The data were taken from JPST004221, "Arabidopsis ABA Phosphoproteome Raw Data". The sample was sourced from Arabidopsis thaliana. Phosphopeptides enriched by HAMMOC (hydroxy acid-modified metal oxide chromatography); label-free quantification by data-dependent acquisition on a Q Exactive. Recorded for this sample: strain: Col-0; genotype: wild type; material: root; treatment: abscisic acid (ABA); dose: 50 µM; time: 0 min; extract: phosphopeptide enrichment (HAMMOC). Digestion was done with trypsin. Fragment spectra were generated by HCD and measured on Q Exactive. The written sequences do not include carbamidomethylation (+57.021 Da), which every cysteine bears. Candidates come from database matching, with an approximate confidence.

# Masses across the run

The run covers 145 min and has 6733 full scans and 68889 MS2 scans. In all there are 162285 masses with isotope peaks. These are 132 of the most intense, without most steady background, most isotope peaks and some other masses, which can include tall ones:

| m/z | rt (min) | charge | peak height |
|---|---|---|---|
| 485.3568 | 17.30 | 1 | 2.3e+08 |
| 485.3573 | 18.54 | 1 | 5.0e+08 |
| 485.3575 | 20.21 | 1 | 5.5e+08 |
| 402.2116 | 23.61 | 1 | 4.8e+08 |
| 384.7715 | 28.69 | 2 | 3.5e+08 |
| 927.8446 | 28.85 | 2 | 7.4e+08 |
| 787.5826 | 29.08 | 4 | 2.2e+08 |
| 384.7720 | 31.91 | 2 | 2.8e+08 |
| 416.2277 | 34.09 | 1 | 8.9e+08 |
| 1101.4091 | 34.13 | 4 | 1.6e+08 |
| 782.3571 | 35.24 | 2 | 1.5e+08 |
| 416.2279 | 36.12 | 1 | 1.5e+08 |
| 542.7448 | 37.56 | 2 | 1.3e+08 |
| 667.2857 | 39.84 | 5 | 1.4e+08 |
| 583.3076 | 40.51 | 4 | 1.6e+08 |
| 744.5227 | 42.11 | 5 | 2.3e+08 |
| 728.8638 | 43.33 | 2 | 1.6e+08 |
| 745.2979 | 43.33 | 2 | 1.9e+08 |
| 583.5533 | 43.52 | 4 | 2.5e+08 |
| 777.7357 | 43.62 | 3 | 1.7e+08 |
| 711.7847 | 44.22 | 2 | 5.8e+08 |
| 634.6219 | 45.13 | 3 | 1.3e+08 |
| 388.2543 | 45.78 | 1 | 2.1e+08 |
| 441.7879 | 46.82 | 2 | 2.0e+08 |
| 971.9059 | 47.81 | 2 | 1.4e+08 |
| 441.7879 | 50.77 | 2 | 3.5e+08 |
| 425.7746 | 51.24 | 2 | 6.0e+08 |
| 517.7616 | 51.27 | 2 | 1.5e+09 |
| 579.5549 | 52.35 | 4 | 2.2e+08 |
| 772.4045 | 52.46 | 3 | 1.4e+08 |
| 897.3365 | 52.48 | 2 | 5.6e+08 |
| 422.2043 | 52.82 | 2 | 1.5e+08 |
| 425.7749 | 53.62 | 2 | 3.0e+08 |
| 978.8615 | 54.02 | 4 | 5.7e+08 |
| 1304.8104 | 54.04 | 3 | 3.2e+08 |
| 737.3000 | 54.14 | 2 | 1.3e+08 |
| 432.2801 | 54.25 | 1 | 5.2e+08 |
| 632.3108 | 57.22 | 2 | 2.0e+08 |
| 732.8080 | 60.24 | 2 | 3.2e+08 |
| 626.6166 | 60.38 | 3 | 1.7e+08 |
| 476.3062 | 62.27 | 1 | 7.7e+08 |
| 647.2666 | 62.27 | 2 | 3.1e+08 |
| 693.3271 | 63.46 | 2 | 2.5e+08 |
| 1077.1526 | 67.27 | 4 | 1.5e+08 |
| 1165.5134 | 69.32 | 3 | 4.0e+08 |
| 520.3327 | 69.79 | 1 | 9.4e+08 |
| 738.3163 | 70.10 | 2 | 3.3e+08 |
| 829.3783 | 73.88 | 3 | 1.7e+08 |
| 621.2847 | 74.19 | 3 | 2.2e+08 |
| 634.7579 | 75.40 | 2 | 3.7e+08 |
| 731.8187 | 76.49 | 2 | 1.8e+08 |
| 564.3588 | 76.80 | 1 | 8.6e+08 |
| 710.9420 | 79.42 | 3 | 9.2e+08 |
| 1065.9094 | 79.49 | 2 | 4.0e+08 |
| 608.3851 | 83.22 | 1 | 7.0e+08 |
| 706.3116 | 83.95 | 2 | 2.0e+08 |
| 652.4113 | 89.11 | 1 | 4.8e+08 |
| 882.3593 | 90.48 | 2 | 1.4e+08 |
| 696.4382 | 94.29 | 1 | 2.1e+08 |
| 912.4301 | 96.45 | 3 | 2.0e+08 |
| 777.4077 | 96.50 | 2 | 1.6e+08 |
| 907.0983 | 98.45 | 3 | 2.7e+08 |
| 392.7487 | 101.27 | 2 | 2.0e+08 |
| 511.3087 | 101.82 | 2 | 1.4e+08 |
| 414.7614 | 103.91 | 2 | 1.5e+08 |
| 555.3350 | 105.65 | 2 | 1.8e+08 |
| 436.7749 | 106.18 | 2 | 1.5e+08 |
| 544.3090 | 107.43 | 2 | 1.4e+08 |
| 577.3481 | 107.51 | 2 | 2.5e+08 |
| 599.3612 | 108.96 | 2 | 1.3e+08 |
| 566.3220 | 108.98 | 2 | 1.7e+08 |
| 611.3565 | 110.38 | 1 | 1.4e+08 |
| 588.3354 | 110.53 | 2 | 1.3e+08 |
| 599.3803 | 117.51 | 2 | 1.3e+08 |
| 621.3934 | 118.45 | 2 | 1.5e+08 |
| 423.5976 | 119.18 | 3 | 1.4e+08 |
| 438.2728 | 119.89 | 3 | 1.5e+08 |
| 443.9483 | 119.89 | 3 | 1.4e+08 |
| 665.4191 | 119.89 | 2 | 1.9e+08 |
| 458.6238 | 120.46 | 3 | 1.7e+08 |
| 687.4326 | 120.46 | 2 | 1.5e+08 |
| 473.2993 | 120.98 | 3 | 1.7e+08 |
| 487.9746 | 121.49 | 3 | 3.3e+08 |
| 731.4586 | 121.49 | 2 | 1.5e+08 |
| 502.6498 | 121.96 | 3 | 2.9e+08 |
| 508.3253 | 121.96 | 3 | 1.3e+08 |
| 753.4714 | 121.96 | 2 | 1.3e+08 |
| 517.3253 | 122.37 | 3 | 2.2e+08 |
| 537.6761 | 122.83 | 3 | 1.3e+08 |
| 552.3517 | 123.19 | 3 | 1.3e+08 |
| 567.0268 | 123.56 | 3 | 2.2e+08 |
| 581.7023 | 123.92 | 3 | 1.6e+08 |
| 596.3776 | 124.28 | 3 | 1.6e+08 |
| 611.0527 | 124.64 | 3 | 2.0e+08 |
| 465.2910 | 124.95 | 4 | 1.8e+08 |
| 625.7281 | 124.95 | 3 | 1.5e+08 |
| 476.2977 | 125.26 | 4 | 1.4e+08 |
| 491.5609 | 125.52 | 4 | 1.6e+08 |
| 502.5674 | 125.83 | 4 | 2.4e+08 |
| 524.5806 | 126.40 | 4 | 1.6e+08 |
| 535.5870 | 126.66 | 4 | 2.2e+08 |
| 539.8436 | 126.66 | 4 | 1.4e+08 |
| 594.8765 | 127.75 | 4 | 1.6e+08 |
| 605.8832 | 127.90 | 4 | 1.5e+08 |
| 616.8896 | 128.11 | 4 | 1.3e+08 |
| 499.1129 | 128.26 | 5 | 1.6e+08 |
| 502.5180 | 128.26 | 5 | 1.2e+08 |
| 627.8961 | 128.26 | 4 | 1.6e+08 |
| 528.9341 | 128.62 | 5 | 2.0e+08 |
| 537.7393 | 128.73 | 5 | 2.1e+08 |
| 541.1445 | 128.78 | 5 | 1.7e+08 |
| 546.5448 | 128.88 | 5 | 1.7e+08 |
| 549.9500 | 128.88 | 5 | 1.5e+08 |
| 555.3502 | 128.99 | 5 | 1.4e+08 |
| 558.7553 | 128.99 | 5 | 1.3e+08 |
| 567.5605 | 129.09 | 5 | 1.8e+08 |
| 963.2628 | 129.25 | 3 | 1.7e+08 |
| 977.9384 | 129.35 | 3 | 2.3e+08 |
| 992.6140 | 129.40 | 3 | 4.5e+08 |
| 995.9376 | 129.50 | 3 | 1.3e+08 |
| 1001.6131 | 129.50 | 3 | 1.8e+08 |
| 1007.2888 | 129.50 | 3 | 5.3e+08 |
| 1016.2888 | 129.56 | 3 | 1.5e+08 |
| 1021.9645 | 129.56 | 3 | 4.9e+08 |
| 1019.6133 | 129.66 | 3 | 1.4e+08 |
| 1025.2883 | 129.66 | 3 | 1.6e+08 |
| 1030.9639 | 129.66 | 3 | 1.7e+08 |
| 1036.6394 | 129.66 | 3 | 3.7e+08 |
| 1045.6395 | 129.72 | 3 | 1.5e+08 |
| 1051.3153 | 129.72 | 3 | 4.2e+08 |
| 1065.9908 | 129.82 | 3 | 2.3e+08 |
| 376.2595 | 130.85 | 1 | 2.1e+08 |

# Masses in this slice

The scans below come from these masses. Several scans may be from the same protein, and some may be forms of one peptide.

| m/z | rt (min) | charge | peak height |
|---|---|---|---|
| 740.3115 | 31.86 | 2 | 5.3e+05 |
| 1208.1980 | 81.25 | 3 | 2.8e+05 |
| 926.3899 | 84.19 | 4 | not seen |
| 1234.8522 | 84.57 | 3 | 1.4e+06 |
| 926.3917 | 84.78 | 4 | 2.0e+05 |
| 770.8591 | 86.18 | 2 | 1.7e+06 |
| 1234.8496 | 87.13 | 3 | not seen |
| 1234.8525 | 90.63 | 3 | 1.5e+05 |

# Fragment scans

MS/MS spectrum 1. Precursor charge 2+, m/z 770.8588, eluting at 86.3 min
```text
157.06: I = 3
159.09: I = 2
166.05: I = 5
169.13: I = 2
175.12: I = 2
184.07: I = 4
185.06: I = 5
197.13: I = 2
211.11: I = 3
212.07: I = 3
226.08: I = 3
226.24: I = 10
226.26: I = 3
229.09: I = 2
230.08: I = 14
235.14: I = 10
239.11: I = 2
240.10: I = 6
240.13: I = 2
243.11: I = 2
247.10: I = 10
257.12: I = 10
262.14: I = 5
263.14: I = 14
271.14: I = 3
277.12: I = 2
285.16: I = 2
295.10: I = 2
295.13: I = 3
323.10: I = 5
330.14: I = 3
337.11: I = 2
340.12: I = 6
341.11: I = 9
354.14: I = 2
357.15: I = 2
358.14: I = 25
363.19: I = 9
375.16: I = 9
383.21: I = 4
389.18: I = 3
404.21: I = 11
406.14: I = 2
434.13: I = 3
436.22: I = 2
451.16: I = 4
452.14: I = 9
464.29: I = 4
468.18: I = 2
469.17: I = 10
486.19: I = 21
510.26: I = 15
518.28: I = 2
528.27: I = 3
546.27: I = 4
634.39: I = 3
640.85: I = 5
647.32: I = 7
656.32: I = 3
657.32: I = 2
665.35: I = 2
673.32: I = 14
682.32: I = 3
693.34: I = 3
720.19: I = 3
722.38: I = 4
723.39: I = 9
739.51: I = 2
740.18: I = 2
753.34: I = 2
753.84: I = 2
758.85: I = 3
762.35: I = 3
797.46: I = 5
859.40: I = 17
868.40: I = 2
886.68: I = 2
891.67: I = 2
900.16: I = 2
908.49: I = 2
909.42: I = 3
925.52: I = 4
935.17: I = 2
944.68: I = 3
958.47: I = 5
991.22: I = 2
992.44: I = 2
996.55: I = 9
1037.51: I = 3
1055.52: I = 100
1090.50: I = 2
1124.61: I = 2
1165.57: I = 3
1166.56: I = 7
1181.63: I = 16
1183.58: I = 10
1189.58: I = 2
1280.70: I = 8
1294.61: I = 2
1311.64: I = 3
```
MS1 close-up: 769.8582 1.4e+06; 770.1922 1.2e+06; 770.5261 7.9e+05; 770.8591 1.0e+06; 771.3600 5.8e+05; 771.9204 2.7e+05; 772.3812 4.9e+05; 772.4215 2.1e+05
Possible sequences:
- N[Deamidated]NQQPVWYFTDK, probability 0.60
- NN[Deamidated]QQPVWYFTDK, probability 0.40
The peaks do not settle the modification site.
Matched peaks (top candidate): 159.09 (W immonium), 169.13 (PV-CO internal), 197.13 (PV internal), 212.07 (b2-H2O), 230.08 (b2), 243.11 (NQ internal), 257.12 (QQ internal), 262.14 (y2), 330.14 (a3), 340.12 (b3-H2O), 341.11 (b3-NH3), 358.14 (b3), 363.19 (y3), 383.21 (PVW internal), 468.18 (b4-H2O), 469.17 (b4-NH3), 486.19 (b4), 510.26 (y4), 528.27 (y8++), 546.27 (PVWY internal), 647.32 (y10-H2O++), 656.32 (y10++), 673.32 (y5), 682.32 (b6), 693.34 (PVWYF internal), 762.35 (p-NH3++), 859.40 (y6), 868.40 (b7), 958.47 (y7), 1037.51 (y8-H2O), 1055.52 (y8), 1165.57 (y9-H2O), 1166.56 (y9-NH3), 1183.58 (y9), 1294.61 (y10-NH3), 1311.64 (y10)

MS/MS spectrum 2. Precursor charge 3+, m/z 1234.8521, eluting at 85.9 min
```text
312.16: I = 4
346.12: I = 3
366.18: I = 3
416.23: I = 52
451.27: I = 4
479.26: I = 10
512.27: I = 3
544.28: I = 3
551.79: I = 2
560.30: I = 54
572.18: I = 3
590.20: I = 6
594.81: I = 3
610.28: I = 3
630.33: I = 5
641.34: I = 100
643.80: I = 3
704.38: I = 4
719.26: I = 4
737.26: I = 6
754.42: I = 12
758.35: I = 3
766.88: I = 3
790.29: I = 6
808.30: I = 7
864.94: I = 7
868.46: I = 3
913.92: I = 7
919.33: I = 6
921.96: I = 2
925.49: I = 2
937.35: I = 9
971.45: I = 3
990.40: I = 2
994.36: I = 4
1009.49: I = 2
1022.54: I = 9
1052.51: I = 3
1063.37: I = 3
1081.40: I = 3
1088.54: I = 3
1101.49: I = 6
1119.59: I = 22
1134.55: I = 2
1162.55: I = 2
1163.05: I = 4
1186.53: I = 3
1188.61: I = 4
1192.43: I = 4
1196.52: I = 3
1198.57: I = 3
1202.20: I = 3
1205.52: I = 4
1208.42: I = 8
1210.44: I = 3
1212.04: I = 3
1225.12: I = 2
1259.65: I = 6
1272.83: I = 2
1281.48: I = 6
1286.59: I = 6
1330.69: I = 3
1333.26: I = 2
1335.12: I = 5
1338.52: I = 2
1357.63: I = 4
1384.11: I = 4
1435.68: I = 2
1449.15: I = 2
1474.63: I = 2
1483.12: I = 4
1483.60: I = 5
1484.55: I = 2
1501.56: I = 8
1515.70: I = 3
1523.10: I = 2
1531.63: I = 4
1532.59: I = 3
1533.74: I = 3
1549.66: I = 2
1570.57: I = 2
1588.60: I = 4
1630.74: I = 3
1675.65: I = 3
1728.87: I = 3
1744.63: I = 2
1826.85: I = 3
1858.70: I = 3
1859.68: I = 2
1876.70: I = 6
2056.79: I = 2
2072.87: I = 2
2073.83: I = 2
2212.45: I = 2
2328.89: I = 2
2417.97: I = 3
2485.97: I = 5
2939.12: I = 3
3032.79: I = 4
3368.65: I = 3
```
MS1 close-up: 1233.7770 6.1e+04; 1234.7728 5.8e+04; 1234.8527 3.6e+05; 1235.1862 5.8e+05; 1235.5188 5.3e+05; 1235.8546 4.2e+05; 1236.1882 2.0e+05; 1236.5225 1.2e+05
Possible sequences:
- TEDEDFAEGSEAGYSSSNPVDSAAS[Phospho]PPGNIPQPSGR, probability 0.99
Matched peaks: 312.16 (PVD internal), 346.12 (b3), 366.18 (PPGN internal), 416.23 (y4), 479.26 (PPGNI internal), 544.28 (y5), 551.79 (y11-NH3++), 560.30 (y11++), 572.18 (b5-H2O), 590.20 (b5), 594.81 (y12-H3PO4++), 630.33 (y13-H3PO4++), 641.34 (y6), 643.80 (y12++), 719.26 (b6-H2O), 737.26 (b6), 754.42 (y7), 758.35 (y15++), 766.88 (y16-H3PO4++), 790.29 (b7-H2O), 808.30 (b7), 864.94 (y18-H3PO4++), 868.46 (y8), 913.92 (y18++), 919.33 (b8-H2O), 921.96 (y19-H3PO4++), 925.49 (y9), 937.35 (b8), 994.36 (b9), 1022.54 (y10), 1052.51 (y22-H3PO4++), 1081.40 (b10), 1101.49 (y22++), 1119.59 (y11), 1162.55 (y24-H3PO4++), 1163.05 (y24-H3PO4++ iso1), 1188.61 (y12-H3PO4), 1192.43 (b11-H2O), 1202.20 (p-H3PO4+++), 1210.44 (b11), 1259.65 (y13-H3PO4), 1281.48 (b12), 1286.59 (y12), 1330.69 (y14-H3PO4), 1357.63 (y13), 1501.56 (b14), 1515.70 (y15), 1588.60 (b15), 1728.87 (y18-H3PO4), 1826.85 (y18), 1858.70 (b18-H2O), 1859.68 (b18-NH3), 1876.70 (b18), 2328.89 (b23-NH3), 2485.97 (b25-H3PO4)

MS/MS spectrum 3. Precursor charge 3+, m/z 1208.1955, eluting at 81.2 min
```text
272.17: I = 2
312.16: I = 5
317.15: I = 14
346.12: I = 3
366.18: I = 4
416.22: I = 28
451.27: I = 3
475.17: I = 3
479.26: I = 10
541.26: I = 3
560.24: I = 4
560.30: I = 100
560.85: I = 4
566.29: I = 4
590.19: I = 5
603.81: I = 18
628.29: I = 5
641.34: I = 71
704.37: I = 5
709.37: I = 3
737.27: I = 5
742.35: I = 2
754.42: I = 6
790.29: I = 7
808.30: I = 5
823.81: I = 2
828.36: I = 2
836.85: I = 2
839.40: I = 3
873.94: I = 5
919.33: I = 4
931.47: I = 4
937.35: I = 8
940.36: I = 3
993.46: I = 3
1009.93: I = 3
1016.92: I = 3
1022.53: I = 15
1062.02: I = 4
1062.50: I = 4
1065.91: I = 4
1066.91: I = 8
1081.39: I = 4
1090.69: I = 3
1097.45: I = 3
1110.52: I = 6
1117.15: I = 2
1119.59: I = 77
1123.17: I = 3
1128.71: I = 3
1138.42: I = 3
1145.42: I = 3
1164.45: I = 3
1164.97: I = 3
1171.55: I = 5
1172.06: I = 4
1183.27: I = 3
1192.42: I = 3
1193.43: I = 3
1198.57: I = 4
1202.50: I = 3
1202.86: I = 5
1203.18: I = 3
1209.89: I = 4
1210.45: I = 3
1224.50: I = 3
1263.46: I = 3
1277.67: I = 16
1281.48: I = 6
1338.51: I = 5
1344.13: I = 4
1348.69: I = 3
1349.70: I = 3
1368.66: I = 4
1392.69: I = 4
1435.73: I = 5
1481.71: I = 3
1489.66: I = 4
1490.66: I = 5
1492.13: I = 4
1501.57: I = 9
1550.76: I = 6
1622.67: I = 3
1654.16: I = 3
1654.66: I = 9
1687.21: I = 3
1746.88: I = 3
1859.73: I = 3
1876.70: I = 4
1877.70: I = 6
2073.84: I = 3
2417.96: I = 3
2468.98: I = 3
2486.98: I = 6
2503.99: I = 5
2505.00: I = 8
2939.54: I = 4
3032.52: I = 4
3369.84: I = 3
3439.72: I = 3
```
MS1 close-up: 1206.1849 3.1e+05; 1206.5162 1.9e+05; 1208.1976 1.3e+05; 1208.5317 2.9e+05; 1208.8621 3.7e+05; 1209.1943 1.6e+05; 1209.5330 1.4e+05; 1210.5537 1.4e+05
Against scan 2, the neutral mass is about 79.97 Da lighter. Recurring here: that scan's b14, b18, y4, y6, y7, y10, y11 and y11++. Moved by the same mass, divided by the ion's charge: scan 2's y12++ to 603.81, y13 to 1277.67, y15 to 1435.73, y18 to 1746.88, y18++ to 873.94.
Possible sequences:
- TEDEDFAEGSEAGYSSSNPVDSAASPPGNIPQPSGR, probability 0.99
Matched peaks: 312.16 (PVD internal), 317.15 (SAAS internal), 346.12 (b3), 366.18 (PPGN internal), 416.22 (y4), 475.17 (b4), 479.26 (PPGNI internal), 541.26 (PVDSAA internal), 560.30 (y11++), 590.19 (b5), 603.81 (y12++), 641.34 (y6), 709.37 (y15-H2O++), 737.27 (b6), 754.42 (y7), 790.29 (b7-H2O), 808.30 (b7), 873.94 (y18++), 919.33 (b8-H2O), 937.35 (b8), 1022.53 (y10), 1081.39 (b10), 1119.59 (y11), 1171.55 (y24++), 1192.42 (b11-H2O), 1198.57 (y25-NH3++), 1210.45 (b11), 1263.46 (b12-H2O), 1277.67 (y13), 1281.48 (b12), 1338.51 (b13), 1348.69 (y14), 1349.70 (y14 iso1), 1435.73 (y15), 1501.57 (b14), 1550.76 (y16), 1746.88 (y18), 1876.70 (b18), 1877.70 (b18 iso1), 2486.98 (b25-NH3), 2503.99 (b25), 2505.00 (b25 iso1)

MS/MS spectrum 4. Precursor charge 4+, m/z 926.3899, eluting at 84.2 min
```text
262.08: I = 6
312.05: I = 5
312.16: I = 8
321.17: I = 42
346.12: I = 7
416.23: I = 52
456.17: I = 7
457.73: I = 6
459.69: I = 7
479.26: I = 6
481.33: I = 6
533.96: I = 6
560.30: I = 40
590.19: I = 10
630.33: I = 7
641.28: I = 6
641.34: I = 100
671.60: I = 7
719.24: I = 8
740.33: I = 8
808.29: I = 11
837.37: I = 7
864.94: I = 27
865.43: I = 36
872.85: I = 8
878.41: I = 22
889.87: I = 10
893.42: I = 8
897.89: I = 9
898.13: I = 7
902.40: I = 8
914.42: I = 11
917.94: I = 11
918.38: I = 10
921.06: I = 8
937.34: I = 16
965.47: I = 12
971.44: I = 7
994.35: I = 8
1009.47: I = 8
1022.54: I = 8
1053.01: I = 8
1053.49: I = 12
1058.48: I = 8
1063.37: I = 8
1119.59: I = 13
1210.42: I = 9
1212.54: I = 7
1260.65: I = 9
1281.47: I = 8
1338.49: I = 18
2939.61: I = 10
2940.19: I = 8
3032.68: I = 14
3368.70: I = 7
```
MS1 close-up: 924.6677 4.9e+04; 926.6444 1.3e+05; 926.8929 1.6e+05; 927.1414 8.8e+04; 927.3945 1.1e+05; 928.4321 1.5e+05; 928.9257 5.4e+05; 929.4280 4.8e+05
The same neutral mass as scan 2, in a different charge state, but 2 min earlier. Shared peaks include scan 2's b9, b11, b12, y4, y6, y10, y11 and y11++.
Possible sequences:
- TEDEDFAEGSEAGYSSSNPVDSAAS[Phospho]PPGNIPQPSGR, probability 0.85
Matched peaks: 312.16 (PVD internal), 321.17 (y6++), 346.12 (b3), 416.23 (y4), 479.26 (PPGNI internal), 560.30 (y11++), 590.19 (b5), 630.33 (y13-H3PO4++), 641.34 (y6), 719.24 (b6-H2O), 808.29 (b7), 864.94 (y18-H3PO4++), 937.34 (b8), 965.47 (y20-H3PO4++), 994.35 (b9), 1022.54 (y10), 1063.37 (b10-H2O), 1119.59 (y11), 1210.42 (b11), 1281.47 (b12), 1338.49 (b13)

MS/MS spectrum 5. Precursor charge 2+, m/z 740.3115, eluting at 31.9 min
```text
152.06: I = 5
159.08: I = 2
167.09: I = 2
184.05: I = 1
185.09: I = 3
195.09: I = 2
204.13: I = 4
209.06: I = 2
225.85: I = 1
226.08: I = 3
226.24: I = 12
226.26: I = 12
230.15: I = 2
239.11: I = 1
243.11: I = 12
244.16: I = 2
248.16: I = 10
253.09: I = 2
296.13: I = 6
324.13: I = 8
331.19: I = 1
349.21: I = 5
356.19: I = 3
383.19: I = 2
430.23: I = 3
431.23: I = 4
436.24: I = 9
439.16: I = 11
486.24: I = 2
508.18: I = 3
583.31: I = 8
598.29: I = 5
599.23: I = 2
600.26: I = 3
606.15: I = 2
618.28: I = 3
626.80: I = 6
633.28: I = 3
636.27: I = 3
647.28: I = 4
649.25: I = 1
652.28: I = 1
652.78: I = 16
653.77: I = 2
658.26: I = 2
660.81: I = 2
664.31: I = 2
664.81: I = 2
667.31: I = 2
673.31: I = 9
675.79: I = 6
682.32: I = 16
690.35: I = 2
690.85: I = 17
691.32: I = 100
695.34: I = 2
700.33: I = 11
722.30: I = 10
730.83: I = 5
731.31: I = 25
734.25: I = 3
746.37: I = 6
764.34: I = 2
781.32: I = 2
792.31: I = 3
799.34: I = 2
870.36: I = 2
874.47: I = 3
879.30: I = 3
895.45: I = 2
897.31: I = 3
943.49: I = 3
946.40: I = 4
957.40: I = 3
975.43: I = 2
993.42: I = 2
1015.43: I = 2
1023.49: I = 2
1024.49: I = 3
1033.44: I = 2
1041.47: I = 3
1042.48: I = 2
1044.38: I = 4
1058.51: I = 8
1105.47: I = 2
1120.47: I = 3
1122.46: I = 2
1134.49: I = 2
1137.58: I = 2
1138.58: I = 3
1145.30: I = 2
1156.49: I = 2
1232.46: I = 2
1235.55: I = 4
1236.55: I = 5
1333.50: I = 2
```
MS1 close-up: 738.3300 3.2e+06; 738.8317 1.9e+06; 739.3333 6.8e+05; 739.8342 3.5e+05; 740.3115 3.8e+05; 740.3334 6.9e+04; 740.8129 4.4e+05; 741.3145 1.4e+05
Possible sequences:
- [Acetyl]-SGHDS[Phospho]KYFSTTK, probability 0.99
Matched peaks: 159.08 (a2), 167.09 (GH-CO internal), 195.09 (GH internal), 230.15 (y2-H2O), 248.16 (y2), 253.09 (HD internal), 296.13 (a3), 324.13 (b3), 331.19 (y3-H2O), 349.21 (y3), 436.24 (y4), 439.16 (b4), 508.18 (b5-H3PO4), 583.31 (y5), 598.29 (y10-H3PO4++), 606.15 (b5), 626.80 (y11-H3PO4++), 636.27 (b6-H3PO4), 647.28 (y10++), 658.26 (b11-H2O++), 675.79 (y11++), 691.32 (p-H3PO4++), 731.31 (p-H2O++), 734.25 (b6), 746.37 (y6), 799.34 (b7-H3PO4), 874.47 (y7), 879.30 (b7-H2O), 897.31 (b7), 943.49 (y8-H3PO4), 946.40 (b8-H3PO4), 1033.44 (b9-H3PO4), 1041.47 (y8), 1044.38 (b8), 1058.51 (y9-H3PO4), 1134.49 (b10-H3PO4), 1156.49 (y9), 1232.46 (b10), 1333.50 (b11)

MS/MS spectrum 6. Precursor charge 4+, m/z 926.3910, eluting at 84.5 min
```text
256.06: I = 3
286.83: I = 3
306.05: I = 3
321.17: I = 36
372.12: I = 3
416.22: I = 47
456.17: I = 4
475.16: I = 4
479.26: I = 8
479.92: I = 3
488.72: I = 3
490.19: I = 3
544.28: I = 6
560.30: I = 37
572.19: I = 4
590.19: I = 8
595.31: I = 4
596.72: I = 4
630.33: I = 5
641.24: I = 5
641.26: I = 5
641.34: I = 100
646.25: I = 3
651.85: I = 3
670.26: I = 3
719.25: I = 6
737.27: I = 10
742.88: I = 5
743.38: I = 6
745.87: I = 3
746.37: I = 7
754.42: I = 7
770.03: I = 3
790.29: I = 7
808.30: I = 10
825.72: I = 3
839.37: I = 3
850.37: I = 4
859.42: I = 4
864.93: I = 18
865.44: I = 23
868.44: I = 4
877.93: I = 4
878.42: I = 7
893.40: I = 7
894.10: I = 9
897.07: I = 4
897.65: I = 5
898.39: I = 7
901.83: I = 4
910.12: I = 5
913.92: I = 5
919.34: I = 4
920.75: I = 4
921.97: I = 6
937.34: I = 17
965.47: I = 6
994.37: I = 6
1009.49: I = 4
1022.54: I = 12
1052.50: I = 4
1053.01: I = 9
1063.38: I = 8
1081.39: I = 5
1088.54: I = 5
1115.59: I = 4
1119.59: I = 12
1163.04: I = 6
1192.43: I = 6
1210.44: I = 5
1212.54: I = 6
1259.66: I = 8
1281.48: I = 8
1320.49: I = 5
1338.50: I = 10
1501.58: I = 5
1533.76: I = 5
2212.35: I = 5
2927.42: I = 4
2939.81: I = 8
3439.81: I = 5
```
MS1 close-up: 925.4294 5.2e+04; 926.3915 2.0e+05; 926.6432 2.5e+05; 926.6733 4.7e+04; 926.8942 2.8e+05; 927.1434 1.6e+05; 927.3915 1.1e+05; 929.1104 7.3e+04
The same neutral mass as scan 2, at another charge. Shared peaks include that scan's y4, y5, y6, y7, y10, y11, y11++ and y18++.
Possible sequences:
- TEDEDFAEGSEAGYSSSNPVDSAAS[Phospho]PPGNIPQPSGR, probability 0.99
Matched peaks: 321.17 (y6++), 416.22 (y4), 475.16 (b4), 479.26 (PPGNI internal), 544.28 (y5), 560.30 (y11++), 572.19 (b5-H2O), 590.19 (b5), 630.33 (y13-H3PO4++), 641.34 (y6), 719.25 (b6-H2O), 737.27 (b6), 754.42 (y7), 790.29 (b7-H2O), 808.30 (b7), 864.93 (y18-H3PO4++), 865.44 (y18-H3PO4++ iso1), 913.92 (y18++), 919.34 (b8-H2O), 921.97 (y19-H3PO4++), 937.34 (b8), 965.47 (y20-H3PO4++), 994.37 (b9), 1022.54 (y10), 1052.50 (y22-H3PO4++), 1053.01 (y22-H3PO4++ iso1), 1063.38 (b10-H2O), 1081.39 (b10), 1119.59 (y11), 1192.43 (b11-H2O), 1210.44 (b11), 1259.66 (y13-H3PO4), 1281.48 (b12), 1320.49 (b13-H2O), 1338.50 (b13), 1501.58 (b14)

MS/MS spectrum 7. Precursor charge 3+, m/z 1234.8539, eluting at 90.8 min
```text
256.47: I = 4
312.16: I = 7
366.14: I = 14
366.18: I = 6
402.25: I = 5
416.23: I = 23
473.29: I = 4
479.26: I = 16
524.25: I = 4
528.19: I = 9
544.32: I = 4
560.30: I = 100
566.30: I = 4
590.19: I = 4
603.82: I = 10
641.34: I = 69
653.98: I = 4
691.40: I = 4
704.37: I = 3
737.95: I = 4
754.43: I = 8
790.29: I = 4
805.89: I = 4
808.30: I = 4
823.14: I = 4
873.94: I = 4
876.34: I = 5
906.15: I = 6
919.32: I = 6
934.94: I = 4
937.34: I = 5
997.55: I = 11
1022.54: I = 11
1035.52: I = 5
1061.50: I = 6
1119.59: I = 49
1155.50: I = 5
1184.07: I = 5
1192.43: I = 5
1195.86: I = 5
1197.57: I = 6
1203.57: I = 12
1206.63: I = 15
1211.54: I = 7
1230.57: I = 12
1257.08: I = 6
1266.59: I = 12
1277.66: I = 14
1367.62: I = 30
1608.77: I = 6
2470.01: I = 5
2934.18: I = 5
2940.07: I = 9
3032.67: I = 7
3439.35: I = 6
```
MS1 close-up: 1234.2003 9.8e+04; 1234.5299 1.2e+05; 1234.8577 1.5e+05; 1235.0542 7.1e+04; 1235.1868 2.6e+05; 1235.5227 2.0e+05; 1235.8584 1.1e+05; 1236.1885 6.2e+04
Possible sequences:
- TEDEDFAEGSEAGYSSS[Phospho]NPVDSAASPPGNIPQPSGR, probability 0.20
- TEDEDFAEGSEAGYS[Phospho]SSNPVDSAASPPGNIPQPSGR, probability 0.20
- TEDEDFAEGSEAGYSS[Phospho]SNPVDSAASPPGNIPQPSGR, probability 0.20
- TEDEDFAEGSEAGY[Phospho]SSSNPVDSAASPPGNIPQPSGR, probability 0.15
The peaks do not settle the modification site.
Matched peaks (top candidate): 312.16 (PVD internal), 366.18 (PPGN internal), 416.23 (y4), 479.26 (PPGNI internal), 560.30 (y11++), 590.19 (b5), 603.82 (y12++), 641.34 (y6), 754.43 (y7), 790.29 (b7-H2O), 808.30 (b7), 873.94 (y18++), 919.32 (b8-H2O), 937.34 (b8), 1022.54 (y10), 1119.59 (y11), 1192.43 (b11-H2O), 1206.63 (y12), 1211.54 (y24++), 1277.66 (y13)

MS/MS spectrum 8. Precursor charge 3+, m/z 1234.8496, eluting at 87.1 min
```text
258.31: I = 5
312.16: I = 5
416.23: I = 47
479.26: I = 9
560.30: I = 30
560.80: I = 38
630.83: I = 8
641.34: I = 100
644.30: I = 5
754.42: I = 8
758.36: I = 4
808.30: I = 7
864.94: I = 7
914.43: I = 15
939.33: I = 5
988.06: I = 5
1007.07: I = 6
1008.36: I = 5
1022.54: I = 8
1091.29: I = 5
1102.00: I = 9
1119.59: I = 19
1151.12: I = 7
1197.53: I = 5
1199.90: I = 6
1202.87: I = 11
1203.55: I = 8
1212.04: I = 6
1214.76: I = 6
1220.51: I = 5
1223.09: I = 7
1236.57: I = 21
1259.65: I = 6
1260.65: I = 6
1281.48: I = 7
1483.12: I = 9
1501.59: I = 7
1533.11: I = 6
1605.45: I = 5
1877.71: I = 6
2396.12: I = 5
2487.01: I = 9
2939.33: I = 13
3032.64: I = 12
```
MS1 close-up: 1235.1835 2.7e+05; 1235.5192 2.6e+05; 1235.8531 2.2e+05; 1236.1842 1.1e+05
The same neutral mass as scan 4, at another charge, but 3 min later. Recurring here: that scan's b7, b12, y4, y6, y10, y11 and y11++.
Possible sequences:
- TEDEDFAEGSEAGYSSSNPVDSAAS[Phospho]PPGNIPQPSGR, probability 0.90
Matched peaks: 312.16 (PVD internal), 416.23 (y4), 479.26 (PPGNI internal), 560.30 (y11++), 560.80 (y11++ iso1), 641.34 (y6), 754.42 (y7), 758.36 (y15++), 808.30 (b7), 864.94 (y18-H3PO4++), 1022.54 (y10), 1119.59 (y11), 1259.65 (y13-H3PO4), 1260.65 (y13-H3PO4 iso1), 1281.48 (b12)

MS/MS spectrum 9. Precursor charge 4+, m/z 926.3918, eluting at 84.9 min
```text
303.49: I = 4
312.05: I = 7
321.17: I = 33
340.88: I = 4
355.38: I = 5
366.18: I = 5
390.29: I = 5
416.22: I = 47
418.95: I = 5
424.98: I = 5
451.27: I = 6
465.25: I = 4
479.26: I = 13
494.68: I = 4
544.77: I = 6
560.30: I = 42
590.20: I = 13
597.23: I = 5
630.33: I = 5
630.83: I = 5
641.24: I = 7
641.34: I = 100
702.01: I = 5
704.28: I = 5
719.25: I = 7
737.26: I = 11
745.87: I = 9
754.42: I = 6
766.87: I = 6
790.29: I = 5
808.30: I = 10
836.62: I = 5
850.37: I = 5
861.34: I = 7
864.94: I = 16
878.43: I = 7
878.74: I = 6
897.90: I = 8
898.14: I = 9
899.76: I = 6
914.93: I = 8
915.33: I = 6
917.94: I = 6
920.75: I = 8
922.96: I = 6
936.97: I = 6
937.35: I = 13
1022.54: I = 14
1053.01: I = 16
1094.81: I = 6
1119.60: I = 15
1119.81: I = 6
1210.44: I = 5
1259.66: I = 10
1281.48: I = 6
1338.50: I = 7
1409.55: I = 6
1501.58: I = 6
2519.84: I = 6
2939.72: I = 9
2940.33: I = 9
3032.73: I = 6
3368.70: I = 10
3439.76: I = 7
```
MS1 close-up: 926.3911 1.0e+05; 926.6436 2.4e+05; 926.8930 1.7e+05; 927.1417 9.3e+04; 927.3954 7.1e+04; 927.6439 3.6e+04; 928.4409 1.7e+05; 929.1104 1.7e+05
The same precursor as scan 6 and at about the same time. The peaks in common include that scan's b13, y4, y6, y6++, y7, y10, y11 and y11++.
Possible sequences:
- TEDEDFAEGSEAGYSSSNPVDSAAS[Phospho]PPGNIPQPSGR, probability 0.90
Matched peaks: 321.17 (y6++), 366.18 (PPGN internal), 416.22 (y4), 479.26 (PPGNI internal), 560.30 (y11++), 590.20 (b5), 630.33 (y13-H3PO4++), 630.83 (y13-H3PO4++ iso1), 641.34 (y6), 719.25 (b6-H2O), 737.26 (b6), 754.42 (y7), 766.87 (y16-H3PO4++), 790.29 (b7-H2O), 808.30 (b7), 864.94 (y18-H3PO4++), 937.35 (b8), 1022.54 (y10), 1119.60 (y11), 1210.44 (b11), 1259.66 (y13-H3PO4), 1281.48 (b12), 1338.50 (b13)

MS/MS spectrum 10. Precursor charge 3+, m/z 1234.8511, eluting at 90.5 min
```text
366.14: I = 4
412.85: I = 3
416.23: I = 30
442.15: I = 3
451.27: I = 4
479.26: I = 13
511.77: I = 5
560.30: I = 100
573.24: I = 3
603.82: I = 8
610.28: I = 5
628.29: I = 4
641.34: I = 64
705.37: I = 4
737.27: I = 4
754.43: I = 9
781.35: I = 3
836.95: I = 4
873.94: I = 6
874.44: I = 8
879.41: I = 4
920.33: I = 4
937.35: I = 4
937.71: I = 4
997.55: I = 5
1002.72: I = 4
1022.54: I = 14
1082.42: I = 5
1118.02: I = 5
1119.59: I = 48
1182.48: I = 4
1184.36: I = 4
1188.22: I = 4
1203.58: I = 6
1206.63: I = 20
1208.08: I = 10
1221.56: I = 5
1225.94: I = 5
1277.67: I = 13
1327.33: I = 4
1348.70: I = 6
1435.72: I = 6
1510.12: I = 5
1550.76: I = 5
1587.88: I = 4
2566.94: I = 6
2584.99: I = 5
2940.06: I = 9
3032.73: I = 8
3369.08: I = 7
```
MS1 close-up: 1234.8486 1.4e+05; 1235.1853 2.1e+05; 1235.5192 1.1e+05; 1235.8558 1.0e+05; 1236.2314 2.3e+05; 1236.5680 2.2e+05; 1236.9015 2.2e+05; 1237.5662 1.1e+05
Possible sequences:
- TEDEDFAEGSEAGYSSS[Phospho]NPVDSAASPPGNIPQPSGR, probability 0.25
- TEDEDFAEGSEAGYS[Phospho]SSNPVDSAASPPGNIPQPSGR, probability 0.20
- TEDEDFAEGS[Phospho]EAGYSSSNPVDSAASPPGNIPQPSGR, probability 0.20
- TEDEDFAEGSEAGYSS[Phospho]SNPVDSAASPPGNIPQPSGR, probability 0.20
The peaks do not settle the modification site.
Matched peaks (top candidate): 416.23 (y4), 479.26 (PPGNI internal), 511.77 (y10++), 560.30 (y11++), 603.82 (y12++), 641.34 (y6), 737.27 (b6), 754.43 (y7), 873.94 (y18++), 874.44 (y18++ iso1), 937.35 (b8), 1022.54 (y10), 1119.59 (y11), 1206.63 (y12), 1277.67 (y13), 1348.70 (y14), 1435.72 (y15), 1550.76 (y16), 2566.94 (b25-NH3)

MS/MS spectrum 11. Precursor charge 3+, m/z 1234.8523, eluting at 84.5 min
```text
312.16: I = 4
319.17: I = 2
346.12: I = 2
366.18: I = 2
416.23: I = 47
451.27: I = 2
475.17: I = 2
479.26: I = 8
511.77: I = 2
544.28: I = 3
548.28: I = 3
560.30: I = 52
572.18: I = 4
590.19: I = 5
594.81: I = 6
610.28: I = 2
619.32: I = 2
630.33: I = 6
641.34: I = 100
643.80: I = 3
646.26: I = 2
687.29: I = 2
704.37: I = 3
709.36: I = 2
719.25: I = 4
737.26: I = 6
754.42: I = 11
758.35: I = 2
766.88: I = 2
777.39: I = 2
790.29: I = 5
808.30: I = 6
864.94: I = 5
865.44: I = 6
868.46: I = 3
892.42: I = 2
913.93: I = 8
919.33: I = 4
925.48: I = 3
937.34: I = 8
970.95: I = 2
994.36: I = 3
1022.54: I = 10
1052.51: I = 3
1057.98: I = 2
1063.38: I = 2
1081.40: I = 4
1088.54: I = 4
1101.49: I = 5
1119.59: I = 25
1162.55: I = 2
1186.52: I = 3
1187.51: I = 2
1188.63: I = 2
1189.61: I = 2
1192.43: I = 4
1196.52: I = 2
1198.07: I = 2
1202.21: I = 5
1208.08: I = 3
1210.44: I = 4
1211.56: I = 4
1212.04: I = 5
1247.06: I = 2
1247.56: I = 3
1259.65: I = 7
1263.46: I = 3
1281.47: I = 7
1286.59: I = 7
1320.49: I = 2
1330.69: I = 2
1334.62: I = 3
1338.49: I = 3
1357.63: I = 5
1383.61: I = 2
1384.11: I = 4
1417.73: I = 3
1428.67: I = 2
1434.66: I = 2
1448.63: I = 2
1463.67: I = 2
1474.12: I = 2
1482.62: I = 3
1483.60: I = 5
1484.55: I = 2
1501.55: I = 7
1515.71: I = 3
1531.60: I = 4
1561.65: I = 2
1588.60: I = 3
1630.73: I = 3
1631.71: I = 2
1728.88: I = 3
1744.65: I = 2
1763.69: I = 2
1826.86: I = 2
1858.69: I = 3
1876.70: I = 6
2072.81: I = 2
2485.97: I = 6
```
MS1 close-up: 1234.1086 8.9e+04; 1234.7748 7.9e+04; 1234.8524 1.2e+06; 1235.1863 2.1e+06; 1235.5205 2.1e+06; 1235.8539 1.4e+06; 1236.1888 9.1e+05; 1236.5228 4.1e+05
Same neutral mass as scan 6, in a different charge state and at about the same time. Shared peaks include that scan's y4, y5, y6, y7, y10, y11, y11++ and y18++.
Possible sequences:
- TEDEDFAEGSEAGYSSSNPVDSAAS[Phospho]PPGNIPQPSGR, probability 0.99
Matched peaks: 312.16 (PVD internal), 319.17 (y3), 346.12 (b3), 366.18 (PPGN internal), 416.23 (y4), 475.17 (b4), 479.26 (PPGNI internal), 511.77 (y10++), 544.28 (y5), 560.30 (y11++), 572.18 (b5-H2O), 590.19 (b5), 594.81 (y12-H3PO4++), 630.33 (y13-H3PO4++), 641.34 (y6), 643.80 (y12++), 709.36 (y15-H3PO4++), 719.25 (b6-H2O), 737.26 (b6), 754.42 (y7), 758.35 (y15++), 766.88 (y16-H3PO4++), 790.29 (b7-H2O), 808.30 (b7), 864.94 (y18-H3PO4++), 865.44 (y18-H3PO4++ iso1), 868.46 (y8), 913.93 (y18++), 919.33 (b8-H2O), 925.48 (y9), 937.34 (b8), 970.95 (y19++), 994.36 (b9), 1022.54 (y10), 1052.51 (y22-H3PO4++), 1057.98 (y21++), 1063.38 (b10-H2O), 1081.40 (b10), 1101.49 (y22++), 1119.59 (y11), 1162.55 (y24-H3PO4++), 1192.43 (b11-H2O), 1198.07 (y25-H3PO4++), 1210.44 (b11), 1247.06 (y25++), 1247.56 (y25++ iso1), 1259.65 (y13-H3PO4), 1263.46 (b12-H2O), 1281.47 (b12), 1286.59 (y12), 1320.49 (b13-H2O), 1330.69 (y14-H3PO4), 1334.62 (y28-H3PO4++), 1338.49 (b13), 1357.63 (y13), 1383.61 (y28++), 1384.11 (y28++ iso1), 1417.73 (y15-H3PO4), 1428.67 (y14), 1434.66 (y30-H3PO4++), 1501.55 (b14), 1515.71 (y15), 1588.60 (b15), 1630.73 (y16), 1728.88 (y18-H3PO4), 1744.65 (b17-H2O), 1826.86 (y18), 1858.69 (b18-H2O), 1876.70 (b18), 2072.81 (b20), 2485.97 (b25-H3PO4)

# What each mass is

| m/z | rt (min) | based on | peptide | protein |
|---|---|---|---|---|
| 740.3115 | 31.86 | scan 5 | [Acetyl]-SGHDS[Phospho]KYFSTTK | BETAB-AD (or a close relative) |
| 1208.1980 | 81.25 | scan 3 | TEDEDFAEGSEAGYSSSNPVDSAASPPGNIPQPSGR | BETAB-AD |
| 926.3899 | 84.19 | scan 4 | TEDEDFAEGSEAGYSSSNPVDSAAS[Phospho]PPGNIPQPSGR | BETAB-AD |
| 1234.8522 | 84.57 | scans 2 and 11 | TEDEDFAEGSEAGYSSSNPVDSAAS[Phospho]PPGNIPQPSGR | BETAB-AD |
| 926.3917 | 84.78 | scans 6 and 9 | TEDEDFAEGSEAGYSSSNPVDSAAS[Phospho]PPGNIPQPSGR | BETAB-AD |
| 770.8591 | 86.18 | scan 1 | N[Deamidated]NQQPVWYFTDK (site uncertain) | BETAB-AD |
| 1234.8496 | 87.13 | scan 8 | TEDEDFAEGSEAGYSSSNPVDSAAS[Phospho]PPGNIPQPSGR | BETAB-AD |
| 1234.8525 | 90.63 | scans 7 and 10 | TEDEDFAEGSEAGYSSS[Phospho]NPVDSAASPPGNIPQPSGR (site uncertain) | BETAB-AD |

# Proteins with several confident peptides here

- Scans 1, 2, 3, 4, 5, 6, 8, 9, 10 and 11: 3 peptides of Beta-adaptin-like protein B (BETAB-AD, Q9SUS3). These scans cover residues 2-13, 593-628 and 764-775 of its 894 residues. 1 of the peptides could also come from a close relative. Scan 7 may belong here too.